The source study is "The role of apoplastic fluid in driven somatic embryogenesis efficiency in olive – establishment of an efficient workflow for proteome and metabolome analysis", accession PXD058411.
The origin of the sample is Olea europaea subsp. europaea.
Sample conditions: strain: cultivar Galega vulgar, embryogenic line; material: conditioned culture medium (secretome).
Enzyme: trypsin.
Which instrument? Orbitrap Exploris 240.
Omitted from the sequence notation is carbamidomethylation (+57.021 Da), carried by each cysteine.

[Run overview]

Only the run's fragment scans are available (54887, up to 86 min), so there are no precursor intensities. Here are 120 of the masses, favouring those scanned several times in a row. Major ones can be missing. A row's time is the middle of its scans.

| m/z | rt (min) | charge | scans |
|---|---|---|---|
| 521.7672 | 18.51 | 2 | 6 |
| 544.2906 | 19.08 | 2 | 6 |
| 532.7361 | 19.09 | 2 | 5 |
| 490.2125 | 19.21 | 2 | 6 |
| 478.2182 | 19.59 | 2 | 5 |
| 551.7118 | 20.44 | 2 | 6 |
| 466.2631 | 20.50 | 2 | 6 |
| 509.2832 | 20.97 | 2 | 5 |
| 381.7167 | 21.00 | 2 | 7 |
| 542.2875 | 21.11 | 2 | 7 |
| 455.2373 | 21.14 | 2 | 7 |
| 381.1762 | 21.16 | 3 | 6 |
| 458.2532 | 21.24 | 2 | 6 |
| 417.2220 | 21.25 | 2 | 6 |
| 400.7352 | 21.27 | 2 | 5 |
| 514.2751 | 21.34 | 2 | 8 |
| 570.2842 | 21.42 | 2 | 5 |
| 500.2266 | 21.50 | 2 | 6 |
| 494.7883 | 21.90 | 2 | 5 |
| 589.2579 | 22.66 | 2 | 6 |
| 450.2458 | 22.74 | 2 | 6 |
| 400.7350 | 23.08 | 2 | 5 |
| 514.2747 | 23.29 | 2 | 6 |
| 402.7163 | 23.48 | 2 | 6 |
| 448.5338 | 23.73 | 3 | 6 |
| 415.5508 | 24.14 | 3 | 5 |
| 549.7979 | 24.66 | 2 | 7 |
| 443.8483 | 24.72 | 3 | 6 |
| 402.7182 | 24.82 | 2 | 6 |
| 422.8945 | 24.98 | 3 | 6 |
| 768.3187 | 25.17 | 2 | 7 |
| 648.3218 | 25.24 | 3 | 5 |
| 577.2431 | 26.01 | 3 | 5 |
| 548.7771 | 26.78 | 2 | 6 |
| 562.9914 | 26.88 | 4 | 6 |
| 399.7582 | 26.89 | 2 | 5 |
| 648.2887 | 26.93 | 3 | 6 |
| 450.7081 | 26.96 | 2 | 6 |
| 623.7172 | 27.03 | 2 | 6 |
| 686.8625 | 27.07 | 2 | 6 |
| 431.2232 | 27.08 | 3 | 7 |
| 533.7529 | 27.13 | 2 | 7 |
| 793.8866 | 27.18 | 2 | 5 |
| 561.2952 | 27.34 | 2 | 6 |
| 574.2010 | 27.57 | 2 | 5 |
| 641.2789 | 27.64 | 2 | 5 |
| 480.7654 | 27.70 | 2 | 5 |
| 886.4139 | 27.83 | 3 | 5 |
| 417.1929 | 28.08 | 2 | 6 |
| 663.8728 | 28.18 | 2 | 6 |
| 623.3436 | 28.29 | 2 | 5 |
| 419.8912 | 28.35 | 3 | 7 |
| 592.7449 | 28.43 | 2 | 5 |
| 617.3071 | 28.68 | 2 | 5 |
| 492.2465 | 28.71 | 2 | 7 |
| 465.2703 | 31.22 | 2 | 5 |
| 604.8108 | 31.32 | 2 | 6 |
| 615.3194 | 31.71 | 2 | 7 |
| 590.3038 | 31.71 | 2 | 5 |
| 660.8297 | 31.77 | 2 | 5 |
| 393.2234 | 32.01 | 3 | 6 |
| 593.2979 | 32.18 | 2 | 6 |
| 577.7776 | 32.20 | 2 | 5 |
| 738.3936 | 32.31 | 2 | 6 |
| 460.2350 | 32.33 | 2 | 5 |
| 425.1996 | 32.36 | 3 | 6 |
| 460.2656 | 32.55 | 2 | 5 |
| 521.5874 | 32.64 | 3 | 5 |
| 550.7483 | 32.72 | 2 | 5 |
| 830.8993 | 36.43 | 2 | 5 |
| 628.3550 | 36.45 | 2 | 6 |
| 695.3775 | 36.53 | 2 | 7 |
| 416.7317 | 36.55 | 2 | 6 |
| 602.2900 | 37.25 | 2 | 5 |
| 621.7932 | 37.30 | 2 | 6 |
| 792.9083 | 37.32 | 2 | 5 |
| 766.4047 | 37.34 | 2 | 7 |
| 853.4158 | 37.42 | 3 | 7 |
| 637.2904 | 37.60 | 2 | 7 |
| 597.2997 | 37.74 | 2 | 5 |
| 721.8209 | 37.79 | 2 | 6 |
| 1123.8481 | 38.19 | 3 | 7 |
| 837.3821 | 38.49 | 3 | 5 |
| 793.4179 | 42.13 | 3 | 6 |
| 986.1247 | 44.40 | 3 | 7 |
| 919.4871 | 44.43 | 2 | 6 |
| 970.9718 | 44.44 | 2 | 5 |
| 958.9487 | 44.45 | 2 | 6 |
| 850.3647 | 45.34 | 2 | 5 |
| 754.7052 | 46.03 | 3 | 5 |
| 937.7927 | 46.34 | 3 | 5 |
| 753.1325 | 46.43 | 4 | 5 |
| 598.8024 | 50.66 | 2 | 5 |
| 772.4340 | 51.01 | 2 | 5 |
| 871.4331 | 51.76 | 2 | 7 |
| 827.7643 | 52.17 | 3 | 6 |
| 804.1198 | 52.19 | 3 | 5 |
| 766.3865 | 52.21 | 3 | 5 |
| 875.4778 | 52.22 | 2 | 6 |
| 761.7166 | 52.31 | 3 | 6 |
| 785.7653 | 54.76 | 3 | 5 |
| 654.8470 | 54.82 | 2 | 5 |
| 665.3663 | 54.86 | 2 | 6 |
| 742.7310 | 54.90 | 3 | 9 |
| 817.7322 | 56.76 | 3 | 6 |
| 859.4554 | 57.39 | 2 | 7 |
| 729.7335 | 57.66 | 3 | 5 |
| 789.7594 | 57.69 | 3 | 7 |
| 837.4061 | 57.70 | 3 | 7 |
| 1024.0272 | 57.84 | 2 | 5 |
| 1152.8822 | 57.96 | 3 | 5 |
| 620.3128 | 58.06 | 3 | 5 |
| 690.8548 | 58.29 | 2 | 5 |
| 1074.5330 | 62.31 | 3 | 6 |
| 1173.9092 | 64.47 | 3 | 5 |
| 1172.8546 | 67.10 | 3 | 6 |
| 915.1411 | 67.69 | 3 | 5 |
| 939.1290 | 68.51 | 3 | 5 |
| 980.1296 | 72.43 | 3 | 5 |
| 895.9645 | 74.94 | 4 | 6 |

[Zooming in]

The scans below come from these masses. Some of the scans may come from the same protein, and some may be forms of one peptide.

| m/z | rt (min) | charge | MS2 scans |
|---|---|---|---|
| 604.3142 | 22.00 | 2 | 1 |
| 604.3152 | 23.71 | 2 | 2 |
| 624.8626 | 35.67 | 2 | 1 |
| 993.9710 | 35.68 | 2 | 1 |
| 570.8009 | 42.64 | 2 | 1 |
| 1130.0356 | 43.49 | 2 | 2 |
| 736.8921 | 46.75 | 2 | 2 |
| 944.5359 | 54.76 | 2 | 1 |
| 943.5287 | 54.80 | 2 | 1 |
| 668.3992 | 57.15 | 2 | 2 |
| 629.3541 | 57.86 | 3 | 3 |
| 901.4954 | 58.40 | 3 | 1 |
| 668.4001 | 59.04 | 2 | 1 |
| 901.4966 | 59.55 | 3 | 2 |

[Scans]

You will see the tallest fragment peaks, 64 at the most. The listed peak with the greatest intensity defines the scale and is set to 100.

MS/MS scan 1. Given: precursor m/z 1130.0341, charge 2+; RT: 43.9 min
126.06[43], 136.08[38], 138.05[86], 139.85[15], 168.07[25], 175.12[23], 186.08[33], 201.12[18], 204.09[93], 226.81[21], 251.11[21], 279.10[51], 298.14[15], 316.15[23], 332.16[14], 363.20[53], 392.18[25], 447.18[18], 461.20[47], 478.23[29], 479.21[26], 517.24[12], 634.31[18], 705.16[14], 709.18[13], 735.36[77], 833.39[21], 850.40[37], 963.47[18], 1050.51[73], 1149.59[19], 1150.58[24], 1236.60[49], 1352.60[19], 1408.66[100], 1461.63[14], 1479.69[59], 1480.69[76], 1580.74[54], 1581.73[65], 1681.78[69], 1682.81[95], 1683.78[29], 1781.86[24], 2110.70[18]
Peptide: YDLSVTTAGDSVSLDTGVDTSR - 0.99
Source protein: FAS1 domain-containing protein (OLEA9_A056675, A0A8S0VKV6)
Fragment matches:
136.08 Imm-Y
175.12 y1+
201.12 internal LS
251.11 a2+
279.10 b2+
298.14 internal DLS-H2O
316.15 internal DLS
363.20 y3+
392.18 b3+
461.20 b4-H2O+
478.23 y4+
479.21 b4+
634.31 y6+
735.36 y7+
850.40 y8+
963.47 y9+
1050.51 y10+
1149.59 y11+
1236.60 y12+
1408.66 y14+
1479.69 y15+
1480.69 y15+ 13C
1580.74 y16+
1581.73 y16+ 13C
1681.78 y17+
1781.86 b18+

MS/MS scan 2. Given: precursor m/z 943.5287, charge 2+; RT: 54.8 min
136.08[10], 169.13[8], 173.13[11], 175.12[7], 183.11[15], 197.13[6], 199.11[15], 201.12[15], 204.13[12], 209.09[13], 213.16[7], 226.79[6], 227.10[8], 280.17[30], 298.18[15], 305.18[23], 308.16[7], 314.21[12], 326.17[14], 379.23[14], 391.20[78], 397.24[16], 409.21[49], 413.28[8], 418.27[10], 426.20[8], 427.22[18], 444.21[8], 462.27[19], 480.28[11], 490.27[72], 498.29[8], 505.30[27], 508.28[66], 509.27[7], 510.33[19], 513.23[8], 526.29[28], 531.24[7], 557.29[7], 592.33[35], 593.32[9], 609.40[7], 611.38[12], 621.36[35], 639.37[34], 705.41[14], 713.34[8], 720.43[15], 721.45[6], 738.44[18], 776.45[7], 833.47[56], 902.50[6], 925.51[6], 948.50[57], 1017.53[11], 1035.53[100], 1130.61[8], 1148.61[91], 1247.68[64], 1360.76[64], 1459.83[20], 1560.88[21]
Peptide: EPVTVLVLSN(+0.98)GALSSITGK - 0.99
Source protein: FAS1 domain-containing protein (OLEA9_A056675, A0A8S0VKV6)
Fragment matches:
169.13 internal PV-CO
173.13 internal VT-CO
183.11 internal VT-H2O
197.13 internal PV
199.11 a2+
201.12 internal VT
204.13 y2+
209.09 b2-H2O+
213.16 internal VL
227.10 b2+
298.18 a3+
305.18 y3+
308.16 b3-H2O+
314.21 internal TVL
326.17 b3+
397.24 internal PVTV
409.21 b4-H2O+
413.28 internal VTVL
418.27 y4+
427.22 b4+
498.29 a5+
505.30 y5+
508.28 b5-H2O+
510.33 internal PVTVL
526.29 b5+
592.33 y6+
611.38 a6+
621.36 b6-H2O+
639.37 b6+
705.41 y7+
720.43 b7-H2O+
738.44 b7+
776.45 y8+
833.47 y9+
948.50 y10+
1035.53 y11+
1130.61 y12-H2O+
1148.61 y12+
1247.68 y13+
1360.76 y14+
1459.83 y15+
1560.88 y16+

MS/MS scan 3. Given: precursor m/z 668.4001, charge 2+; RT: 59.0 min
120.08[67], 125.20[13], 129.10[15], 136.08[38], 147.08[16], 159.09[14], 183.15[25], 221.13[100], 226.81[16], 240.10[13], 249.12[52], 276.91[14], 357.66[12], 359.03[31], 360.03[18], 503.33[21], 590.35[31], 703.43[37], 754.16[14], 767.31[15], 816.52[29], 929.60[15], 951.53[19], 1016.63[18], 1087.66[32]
Peptide: TFASLLLSSGVLK - 0.99
Source protein: FAS1 domain-containing protein (OLEA9_A056675, A0A8S0VKV6)
Fragment matches:
120.08 Imm-F
129.10 y1-H2O+
221.13 a2+
249.12 b2+
503.33 y5+
590.35 y6+
703.43 y7+
816.52 y8+
929.60 y9+
1016.63 y10+
1087.66 y11+

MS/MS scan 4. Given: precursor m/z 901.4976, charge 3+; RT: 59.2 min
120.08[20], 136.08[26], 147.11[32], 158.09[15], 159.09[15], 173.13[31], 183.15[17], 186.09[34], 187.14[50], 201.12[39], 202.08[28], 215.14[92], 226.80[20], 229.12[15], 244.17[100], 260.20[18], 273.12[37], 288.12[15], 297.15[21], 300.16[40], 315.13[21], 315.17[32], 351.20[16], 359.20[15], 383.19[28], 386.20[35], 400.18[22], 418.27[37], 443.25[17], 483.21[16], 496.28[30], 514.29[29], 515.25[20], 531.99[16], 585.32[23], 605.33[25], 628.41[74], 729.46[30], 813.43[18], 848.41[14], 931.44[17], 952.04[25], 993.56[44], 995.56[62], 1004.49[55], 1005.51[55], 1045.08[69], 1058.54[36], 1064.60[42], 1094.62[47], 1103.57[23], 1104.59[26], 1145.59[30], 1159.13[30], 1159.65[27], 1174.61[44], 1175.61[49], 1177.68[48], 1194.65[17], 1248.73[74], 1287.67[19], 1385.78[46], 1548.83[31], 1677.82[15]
Peptide: LSNAEVVSLLQYHALATYTPIGTLK - 0.99
Source protein: FAS1 domain-containing protein (OLEA9_A056675, A0A8S0VKV6)
Fragment matches:
136.08 Imm-Y
147.11 y1+
158.09 internal NA-CO
173.13 a2+
186.09 internal NA
187.14 internal TL-CO
201.12 b2+
202.08 internal SN
215.14 internal TL
229.12 internal EV
260.20 y2+
273.12 internal SNA
297.15 b3-H2O+
300.16 internal AEV
315.13 internal NAE
315.17 b3+
386.20 b4+
418.27 y4+
515.25 b5+
628.41 y6+
729.46 y7+
952.04 y17++
993.56 y9+
995.56 y18++
1045.08 y19++
1064.60 y10+
1094.62 y20++
1159.13 y21++
1177.68 y11+
1194.65 y22++
1248.73 y12+
1385.78 y13+
1548.83 y14+

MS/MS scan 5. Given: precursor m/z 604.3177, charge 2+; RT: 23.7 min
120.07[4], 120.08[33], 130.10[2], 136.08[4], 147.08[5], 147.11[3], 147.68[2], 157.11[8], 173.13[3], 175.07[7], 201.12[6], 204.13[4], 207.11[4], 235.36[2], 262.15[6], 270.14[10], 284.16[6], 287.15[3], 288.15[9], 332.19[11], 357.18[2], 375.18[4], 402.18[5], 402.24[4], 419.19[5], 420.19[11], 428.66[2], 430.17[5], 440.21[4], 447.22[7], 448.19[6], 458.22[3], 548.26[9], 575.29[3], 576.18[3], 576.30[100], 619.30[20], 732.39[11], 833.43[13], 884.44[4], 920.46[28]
Peptide: SSISTLATN(+0.98)GAGK - 0.90
Source protein: FAS1 domain-containing protein (OLEA9_A056675, A0A8S0VKV6)
Fragment matches:
147.08 a2+
147.11 y1+
175.07 b2+
204.13 y2+
270.14 b3-H2O+
288.15 b3+
332.19 y4+
357.18 b4-H2O+
375.18 b4+
447.22 y5+
458.22 b5-H2O+
548.26 y6+
619.30 y7+
732.39 y8+
833.43 y9+
920.46 y10+

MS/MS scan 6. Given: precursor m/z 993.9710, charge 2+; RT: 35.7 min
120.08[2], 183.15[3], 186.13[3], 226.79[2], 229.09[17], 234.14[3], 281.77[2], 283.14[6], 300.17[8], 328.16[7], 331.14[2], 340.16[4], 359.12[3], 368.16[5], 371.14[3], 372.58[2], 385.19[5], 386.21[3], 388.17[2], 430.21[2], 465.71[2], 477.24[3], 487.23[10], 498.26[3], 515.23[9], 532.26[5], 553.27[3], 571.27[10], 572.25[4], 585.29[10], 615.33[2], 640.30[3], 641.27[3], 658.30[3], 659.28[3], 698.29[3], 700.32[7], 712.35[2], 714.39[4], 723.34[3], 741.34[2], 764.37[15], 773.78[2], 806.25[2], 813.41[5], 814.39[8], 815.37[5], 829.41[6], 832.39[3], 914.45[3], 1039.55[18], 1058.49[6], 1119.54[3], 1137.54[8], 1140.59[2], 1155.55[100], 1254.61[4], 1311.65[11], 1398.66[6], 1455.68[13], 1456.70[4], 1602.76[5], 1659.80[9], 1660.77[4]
Peptide: GGNVGFGSGVPGSTLDSTYSK - 0.99
Source protein: FAS1 domain-containing protein (OLEA9_A056675, A0A8S0VKV6)
Fragment matches:
120.08 Imm-F
229.09 b3+
234.14 y2+
300.17 a4+
328.16 b4+
368.16 b5-NH3+
385.19 b5+
498.26 y4+
515.23 b6-NH3+
532.26 b6+
571.27 b7-H2O+
572.25 b7-NH3+
585.29 y5+
658.30 b8-H2O+
659.28 b8-NH3+
700.32 y6+
813.41 y7+
814.39 b10-H2O+
815.37 b10-NH3+
832.39 b10+
914.45 y8+
1058.49 y10+
1137.54 y11-H2O+
1155.55 y11+
1254.61 y12+
1311.65 y13+
1398.66 y14+
1455.68 y15+
1602.76 y16+
1659.80 y17+

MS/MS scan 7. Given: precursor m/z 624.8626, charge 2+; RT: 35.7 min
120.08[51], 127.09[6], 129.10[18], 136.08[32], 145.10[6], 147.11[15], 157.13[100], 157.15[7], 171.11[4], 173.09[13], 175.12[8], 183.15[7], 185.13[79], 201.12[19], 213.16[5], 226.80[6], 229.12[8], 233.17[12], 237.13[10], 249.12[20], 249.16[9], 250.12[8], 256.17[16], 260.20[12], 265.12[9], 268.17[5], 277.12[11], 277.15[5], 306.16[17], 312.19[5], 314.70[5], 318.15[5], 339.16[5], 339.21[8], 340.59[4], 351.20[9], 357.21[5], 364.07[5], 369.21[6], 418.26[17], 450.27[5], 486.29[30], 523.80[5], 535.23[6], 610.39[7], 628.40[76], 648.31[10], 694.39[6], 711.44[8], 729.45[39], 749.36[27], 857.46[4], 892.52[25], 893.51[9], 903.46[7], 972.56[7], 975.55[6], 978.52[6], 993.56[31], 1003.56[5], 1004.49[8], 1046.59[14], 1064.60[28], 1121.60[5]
Compared with scan 4, this peptide measures about 1453.76 Da lighter. Shared peaks include scan 4's y1+, y2+, y4+, y6+, y7+, y9+ and y10+.
Peptide: ALATYTPIGTLK - 0.99
Source protein: FAS1 domain-containing protein (OLEA9_A056675, A0A8S0VKV6)
Fragment matches:
129.10 y1-H2O+
136.08 Imm-Y
145.10 internal AT-CO
147.11 y1+
157.13 a2+
171.11 internal IG
173.09 internal AT
185.13 b2+
237.13 internal TY-CO
256.17 b3+
260.20 y2+
265.12 internal TY
268.17 internal PIG
314.70 y6++
339.21 b4-H2O+
357.21 b4+
369.21 internal TPIG
418.26 y4+
523.80 y10-H2O++
610.39 y6-H2O+
628.40 y6+
711.44 y7-H2O+
729.45 y7+
892.52 y8+
975.55 y9-H2O+
993.56 y9+
1046.59 y10-H2O+
1064.60 y10+

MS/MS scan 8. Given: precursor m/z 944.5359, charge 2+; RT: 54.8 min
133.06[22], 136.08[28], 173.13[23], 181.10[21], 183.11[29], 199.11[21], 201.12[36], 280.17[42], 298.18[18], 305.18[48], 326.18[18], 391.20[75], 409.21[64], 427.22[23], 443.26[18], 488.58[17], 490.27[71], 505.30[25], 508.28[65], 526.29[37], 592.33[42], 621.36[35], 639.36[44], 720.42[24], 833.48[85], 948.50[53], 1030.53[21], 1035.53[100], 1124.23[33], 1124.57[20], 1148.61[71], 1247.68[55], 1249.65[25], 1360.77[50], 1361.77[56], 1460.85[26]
Peptide: EPVTVLVLSN(+0.98)GALSSITGK via the M+2 peak - 0.90
Source protein: FAS1 domain-containing protein (OLEA9_A056675, A0A8S0VKV6)
Fragment matches:
173.13 internal VT-CO
183.11 internal VT-H2O
199.11 a2+
201.12 internal VT
298.18 a3+
305.18 y3+
326.18 b3+
409.21 b4-H2O+
427.22 b4+
505.30 y5+
508.28 b5-H2O+
526.29 b5+
592.33 y6+
621.36 b6-H2O+
639.36 b6+
720.42 b7-H2O+
833.48 y9+
948.50 y10+
1035.53 y11+
1148.61 y12+
1247.68 y13+
1360.77 y14+
1361.77 y14+ 13C

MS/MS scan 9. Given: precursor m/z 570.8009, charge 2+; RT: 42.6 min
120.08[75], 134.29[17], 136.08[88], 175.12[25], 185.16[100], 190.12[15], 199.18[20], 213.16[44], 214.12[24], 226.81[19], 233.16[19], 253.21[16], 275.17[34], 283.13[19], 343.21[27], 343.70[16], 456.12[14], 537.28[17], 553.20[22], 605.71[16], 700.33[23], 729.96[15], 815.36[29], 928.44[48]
Peptide: VLLDYFDAGK - 0.99
Source protein: FAS1 domain-containing protein (OLEA9_A056675, A0A8S0VKV6)
Fragment matches:
120.08 Imm-F
136.08 Imm-Y
185.16 a2+
213.16 b2+
275.17 y3+
700.33 y6+
815.36 y7+
928.44 y8+

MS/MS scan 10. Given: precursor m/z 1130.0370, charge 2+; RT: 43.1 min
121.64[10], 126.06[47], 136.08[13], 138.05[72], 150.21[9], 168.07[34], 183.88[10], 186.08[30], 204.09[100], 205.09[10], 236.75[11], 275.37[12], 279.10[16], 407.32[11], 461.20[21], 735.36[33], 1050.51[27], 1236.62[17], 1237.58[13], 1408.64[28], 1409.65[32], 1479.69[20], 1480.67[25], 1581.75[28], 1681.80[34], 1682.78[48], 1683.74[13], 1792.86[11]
The same precursor as scan 1. The peaks in common include scan 1's b2+, y7+, y10+, y12+, y14+, y15+ and y17+.
Peptide: YDLSVTTAGDSVSLDTGVDTSR - 0.90
Source protein: FAS1 domain-containing protein (OLEA9_A056675, A0A8S0VKV6)
Fragment matches:
136.08 Imm-Y
279.10 b2+
461.20 b4-H2O+
735.36 y7+
1050.51 y10+
1236.62 y12+
1408.64 y14+
1409.65 b14+
1479.69 y15+
1681.80 y17+
1682.78 b17+

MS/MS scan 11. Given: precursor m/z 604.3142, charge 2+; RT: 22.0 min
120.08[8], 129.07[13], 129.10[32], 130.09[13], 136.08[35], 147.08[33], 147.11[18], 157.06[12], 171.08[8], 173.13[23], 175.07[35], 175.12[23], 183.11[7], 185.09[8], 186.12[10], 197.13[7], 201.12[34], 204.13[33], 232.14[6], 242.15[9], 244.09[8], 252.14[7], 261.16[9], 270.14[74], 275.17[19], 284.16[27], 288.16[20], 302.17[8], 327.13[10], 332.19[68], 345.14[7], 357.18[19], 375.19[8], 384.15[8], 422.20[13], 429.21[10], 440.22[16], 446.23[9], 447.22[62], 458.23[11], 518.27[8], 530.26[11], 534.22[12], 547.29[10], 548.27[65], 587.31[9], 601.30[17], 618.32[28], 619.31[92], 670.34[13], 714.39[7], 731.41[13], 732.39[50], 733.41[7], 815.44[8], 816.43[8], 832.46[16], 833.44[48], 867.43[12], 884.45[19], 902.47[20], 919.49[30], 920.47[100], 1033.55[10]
The same precursor as scan 5, but 2 min earlier. Recurring here: that scan's y2+, y4+, y5+, y6+, y7+, y8+, y9+ and y10+.
Peptide: SSISTLATN(+0.98)GAGK - 0.95
Source protein: FAS1 domain-containing protein (OLEA9_A056675, A0A8S0VKV6)
Fragment matches:
129.07 internal GA
129.10 y1-H2O+
130.09 y1-NH3+
147.08 a2+
147.11 y1+
157.06 b2-H2O+
173.13 internal SI-CO
175.07 b2+
183.11 internal SI-H2O
186.12 y2-H2O+
201.12 internal SI
204.13 y2+
244.09 internal N(+0.98)GA
270.14 b3-H2O+
275.17 y3+
284.16 internal IST-H2O
288.16 b3+
302.17 internal IST
332.19 y4+
345.14 internal ATN(+0.98)G
357.18 b4-H2O+
375.19 b4+
447.22 y5+
458.23 b5-H2O+
530.26 y6-H2O+
548.27 y6+
601.30 y7-H2O+
619.31 y7+
714.39 y8-H2O+
732.39 y8+
815.44 y9-H2O+
816.43 y9-H2O+ 13C
833.44 y9+
902.47 y10-H2O+
920.47 y10+
1033.55 y11+

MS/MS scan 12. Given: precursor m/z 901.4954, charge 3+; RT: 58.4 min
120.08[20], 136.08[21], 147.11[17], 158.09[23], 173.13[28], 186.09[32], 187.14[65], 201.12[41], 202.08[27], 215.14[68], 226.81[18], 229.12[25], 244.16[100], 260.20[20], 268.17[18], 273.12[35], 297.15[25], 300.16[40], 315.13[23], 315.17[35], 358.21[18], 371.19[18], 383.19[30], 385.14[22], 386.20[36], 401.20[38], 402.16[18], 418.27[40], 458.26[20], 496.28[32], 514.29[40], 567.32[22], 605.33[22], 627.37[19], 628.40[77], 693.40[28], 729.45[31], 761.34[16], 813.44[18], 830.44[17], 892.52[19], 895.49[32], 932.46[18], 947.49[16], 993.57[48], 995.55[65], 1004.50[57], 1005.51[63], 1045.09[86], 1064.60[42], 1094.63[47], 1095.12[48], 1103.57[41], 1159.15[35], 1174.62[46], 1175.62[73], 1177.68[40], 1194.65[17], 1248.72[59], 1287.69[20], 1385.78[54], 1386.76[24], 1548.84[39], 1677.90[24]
The same precursor as scan 4. Recurring here: scan 4's y12+, y13+, y14+, y18++, y19++, y20++, y21++ and y22++.
Peptide: LSNAEVVSLLQYHALATYTPIGTLK - 0.99
Source protein: FAS1 domain-containing protein (OLEA9_A056675, A0A8S0VKV6)
Fragment matches:
136.08 Imm-Y
147.11 y1+
158.09 internal NA-CO
173.13 a2+
186.09 internal NA
187.14 internal TL-CO
201.12 b2+
202.08 internal SN
215.14 internal TL
229.12 internal EV
260.20 y2+
268.17 internal PIG
273.12 internal SNA
297.15 b3-H2O+
300.16 internal AEV
315.13 internal NAE
315.17 b3+
358.21 a4+
386.20 b4+
402.16 internal SNAE
418.27 y4+
628.40 y6+
693.40 y13++
729.45 y7+
830.44 y15-NH3++
892.52 y8+
895.49 y16++
993.57 y9+
995.55 y18++
1045.09 y19++
1064.60 y10+
1094.63 y20++
1159.15 y21++
1177.68 y11+
1194.65 y22++
1248.72 y12+
1385.78 y13+
1548.84 y14+

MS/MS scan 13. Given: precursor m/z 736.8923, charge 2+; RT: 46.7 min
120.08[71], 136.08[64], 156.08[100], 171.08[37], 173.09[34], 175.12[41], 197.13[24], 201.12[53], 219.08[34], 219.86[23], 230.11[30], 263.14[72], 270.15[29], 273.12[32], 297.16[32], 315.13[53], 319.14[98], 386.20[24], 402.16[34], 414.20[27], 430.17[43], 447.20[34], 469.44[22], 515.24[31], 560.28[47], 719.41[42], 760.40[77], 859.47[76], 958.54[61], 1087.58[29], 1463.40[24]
Compared with scan 12, this peptide measures about 1229.69 Da lighter. The peaks in common include that scan's b2+ and b4+. Moved by the same mass: scan 12's y14+ to 319.14 (y2+ here).
Peptide: LSNAEVVSLLQYH - 0.99
Source protein: FAS1 domain-containing protein (OLEA9_A056675, A0A8S0VKV6)
Fragment matches:
136.08 Imm-Y
156.08 y1+
201.12 b2+
297.16 b3-H2O+
315.13 internal NAE
319.14 y2+
386.20 b4+
402.16 internal SNAE
414.20 internal NAEV
430.17 y3-NH3+
447.20 y3+
515.24 b5+
560.28 y4+
760.40 y6+
859.47 y7+
958.54 y8+
1087.58 y9+

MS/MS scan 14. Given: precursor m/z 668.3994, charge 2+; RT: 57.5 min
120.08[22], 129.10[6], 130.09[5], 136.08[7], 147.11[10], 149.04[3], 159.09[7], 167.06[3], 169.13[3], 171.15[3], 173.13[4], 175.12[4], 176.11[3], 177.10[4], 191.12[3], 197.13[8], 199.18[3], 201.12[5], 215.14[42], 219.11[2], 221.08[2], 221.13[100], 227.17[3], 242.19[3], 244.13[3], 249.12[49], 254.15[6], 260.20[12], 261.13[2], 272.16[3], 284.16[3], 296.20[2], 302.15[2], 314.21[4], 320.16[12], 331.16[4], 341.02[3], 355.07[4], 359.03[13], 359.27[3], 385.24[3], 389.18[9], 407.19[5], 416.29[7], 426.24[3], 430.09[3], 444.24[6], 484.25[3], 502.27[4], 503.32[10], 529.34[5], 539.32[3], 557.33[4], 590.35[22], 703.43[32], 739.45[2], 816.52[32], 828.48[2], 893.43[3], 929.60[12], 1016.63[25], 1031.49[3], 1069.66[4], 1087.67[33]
The same precursor as scan 3, but 2 min earlier. Recurring here: that scan's b2+, y5+, y6+, y7+, y8+, y9+, y10+ and y11+.
Peptide: TFASLLLSSGVLK - 0.99
Source protein: FAS1 domain-containing protein (OLEA9_A056675, A0A8S0VKV6)
Fragment matches:
120.08 Imm-F
129.10 y1-H2O+
130.09 y1-NH3+
147.11 y1+
173.13 internal SL-CO
191.12 internal FA-CO
199.18 internal LL-CO
201.12 internal SL
219.11 internal FA
221.13 a2+
227.17 internal LL
242.19 y2-H2O+
244.13 internal SGV
249.12 b2+
254.15 internal ASL-H2O
260.20 y2+
272.16 internal ASL
296.20 internal SLL-H2O
302.15 b3-H2O+
314.21 internal SLL
320.16 b3+
331.16 internal SSGV
359.27 y3+
385.24 internal ASLL
389.18 b4-H2O+
407.19 b4+
502.27 b5-H2O+
503.32 y5+
590.35 y6+
703.43 y7+
816.52 y8+
929.60 y9+
1016.63 y10+
1069.66 y11-H2O+
1087.67 y11+

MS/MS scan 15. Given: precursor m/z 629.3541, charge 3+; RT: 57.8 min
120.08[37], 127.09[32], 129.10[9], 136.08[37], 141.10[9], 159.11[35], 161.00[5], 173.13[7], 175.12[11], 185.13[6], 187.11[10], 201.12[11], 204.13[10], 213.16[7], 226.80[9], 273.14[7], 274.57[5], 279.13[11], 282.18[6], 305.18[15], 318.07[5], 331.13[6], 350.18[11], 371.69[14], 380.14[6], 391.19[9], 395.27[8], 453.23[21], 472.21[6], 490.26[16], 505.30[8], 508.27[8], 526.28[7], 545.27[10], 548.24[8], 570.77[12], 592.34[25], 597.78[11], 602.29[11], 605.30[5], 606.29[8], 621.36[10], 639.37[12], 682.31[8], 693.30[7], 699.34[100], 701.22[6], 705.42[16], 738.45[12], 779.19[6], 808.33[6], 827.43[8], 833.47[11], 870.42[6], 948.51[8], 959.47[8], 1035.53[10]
Same neutral mass as scan 2, at another charge, but 3 min later. Recurring here: scan 2's y2+, y3+, y5+, y6+, y7+, y9+, y10+ and y11+.
Peptide: EPVTVLVLSN(+0.98)GALSSITGK - 0.90
Source protein: FAS1 domain-containing protein (OLEA9_A056675, A0A8S0VKV6)
Fragment matches:
129.10 y1-H2O+
187.11 y2-NH3+
201.12 y4-NH3++
204.13 y2+
305.18 y3+
331.13 internal SN(+0.98)GA
505.30 y5+
508.27 b5-H2O+
526.28 b5+
592.34 y6+
621.36 b6-H2O+
639.37 b6+
705.42 y7+
738.45 b7+
833.47 y9+
948.51 y10+
1035.53 y11+

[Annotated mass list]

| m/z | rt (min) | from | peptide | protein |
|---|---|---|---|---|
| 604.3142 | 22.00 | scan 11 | SSISTLATN(+0.98)GAGK | FAS1 domain-containing protein (A0A8S0VKV6) |
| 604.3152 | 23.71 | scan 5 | SSISTLATN(+0.98)GAGK | FAS1 domain-containing protein (A0A8S0VKV6) |
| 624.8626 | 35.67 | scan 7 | ALATYTPIGTLK | FAS1 domain-containing protein (A0A8S0VKV6) |
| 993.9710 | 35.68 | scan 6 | GGNVGFGSGVPGSTLDSTYSK | FAS1 domain-containing protein (A0A8S0VKV6) |
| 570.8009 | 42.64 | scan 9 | VLLDYFDAGK | FAS1 domain-containing protein (A0A8S0VKV6) |
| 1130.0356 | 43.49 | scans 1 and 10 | YDLSVTTAGDSVSLDTGVDTSR | FAS1 domain-containing protein (A0A8S0VKV6) |
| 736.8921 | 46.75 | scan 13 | LSNAEVVSLLQYH | FAS1 domain-containing protein (A0A8S0VKV6) |
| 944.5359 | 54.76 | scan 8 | EPVTVLVLSN(+0.98)GALSSITGK via the M+2 peak | FAS1 domain-containing protein (A0A8S0VKV6) |
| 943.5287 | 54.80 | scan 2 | EPVTVLVLSN(+0.98)GALSSITGK | FAS1 domain-containing protein (A0A8S0VKV6) |
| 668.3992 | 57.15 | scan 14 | TFASLLLSSGVLK | FAS1 domain-containing protein (A0A8S0VKV6) |
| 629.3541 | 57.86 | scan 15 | EPVTVLVLSN(+0.98)GALSSITGK | FAS1 domain-containing protein (A0A8S0VKV6) |
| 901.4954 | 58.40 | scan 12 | LSNAEVVSLLQYHALATYTPIGTLK | FAS1 domain-containing protein (A0A8S0VKV6) |
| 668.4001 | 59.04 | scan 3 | TFASLLLSSGVLK | FAS1 domain-containing protein (A0A8S0VKV6) |
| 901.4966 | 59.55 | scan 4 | LSNAEVVSLLQYHALATYTPIGTLK | FAS1 domain-containing protein (A0A8S0VKV6) |

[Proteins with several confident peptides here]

- Scans 1, 2, 3, 4, 5, 6, 7, 8, 9, 10, 11, 12, 13, 14 and 15: 9 peptides of FAS1 domain-containing protein (OLEA9_A056675, A0A8S0VKV6). These scans cover residues 60-78, 92-101, 136-156, 203-215, 246-270 and 274-308 of its 429 residues.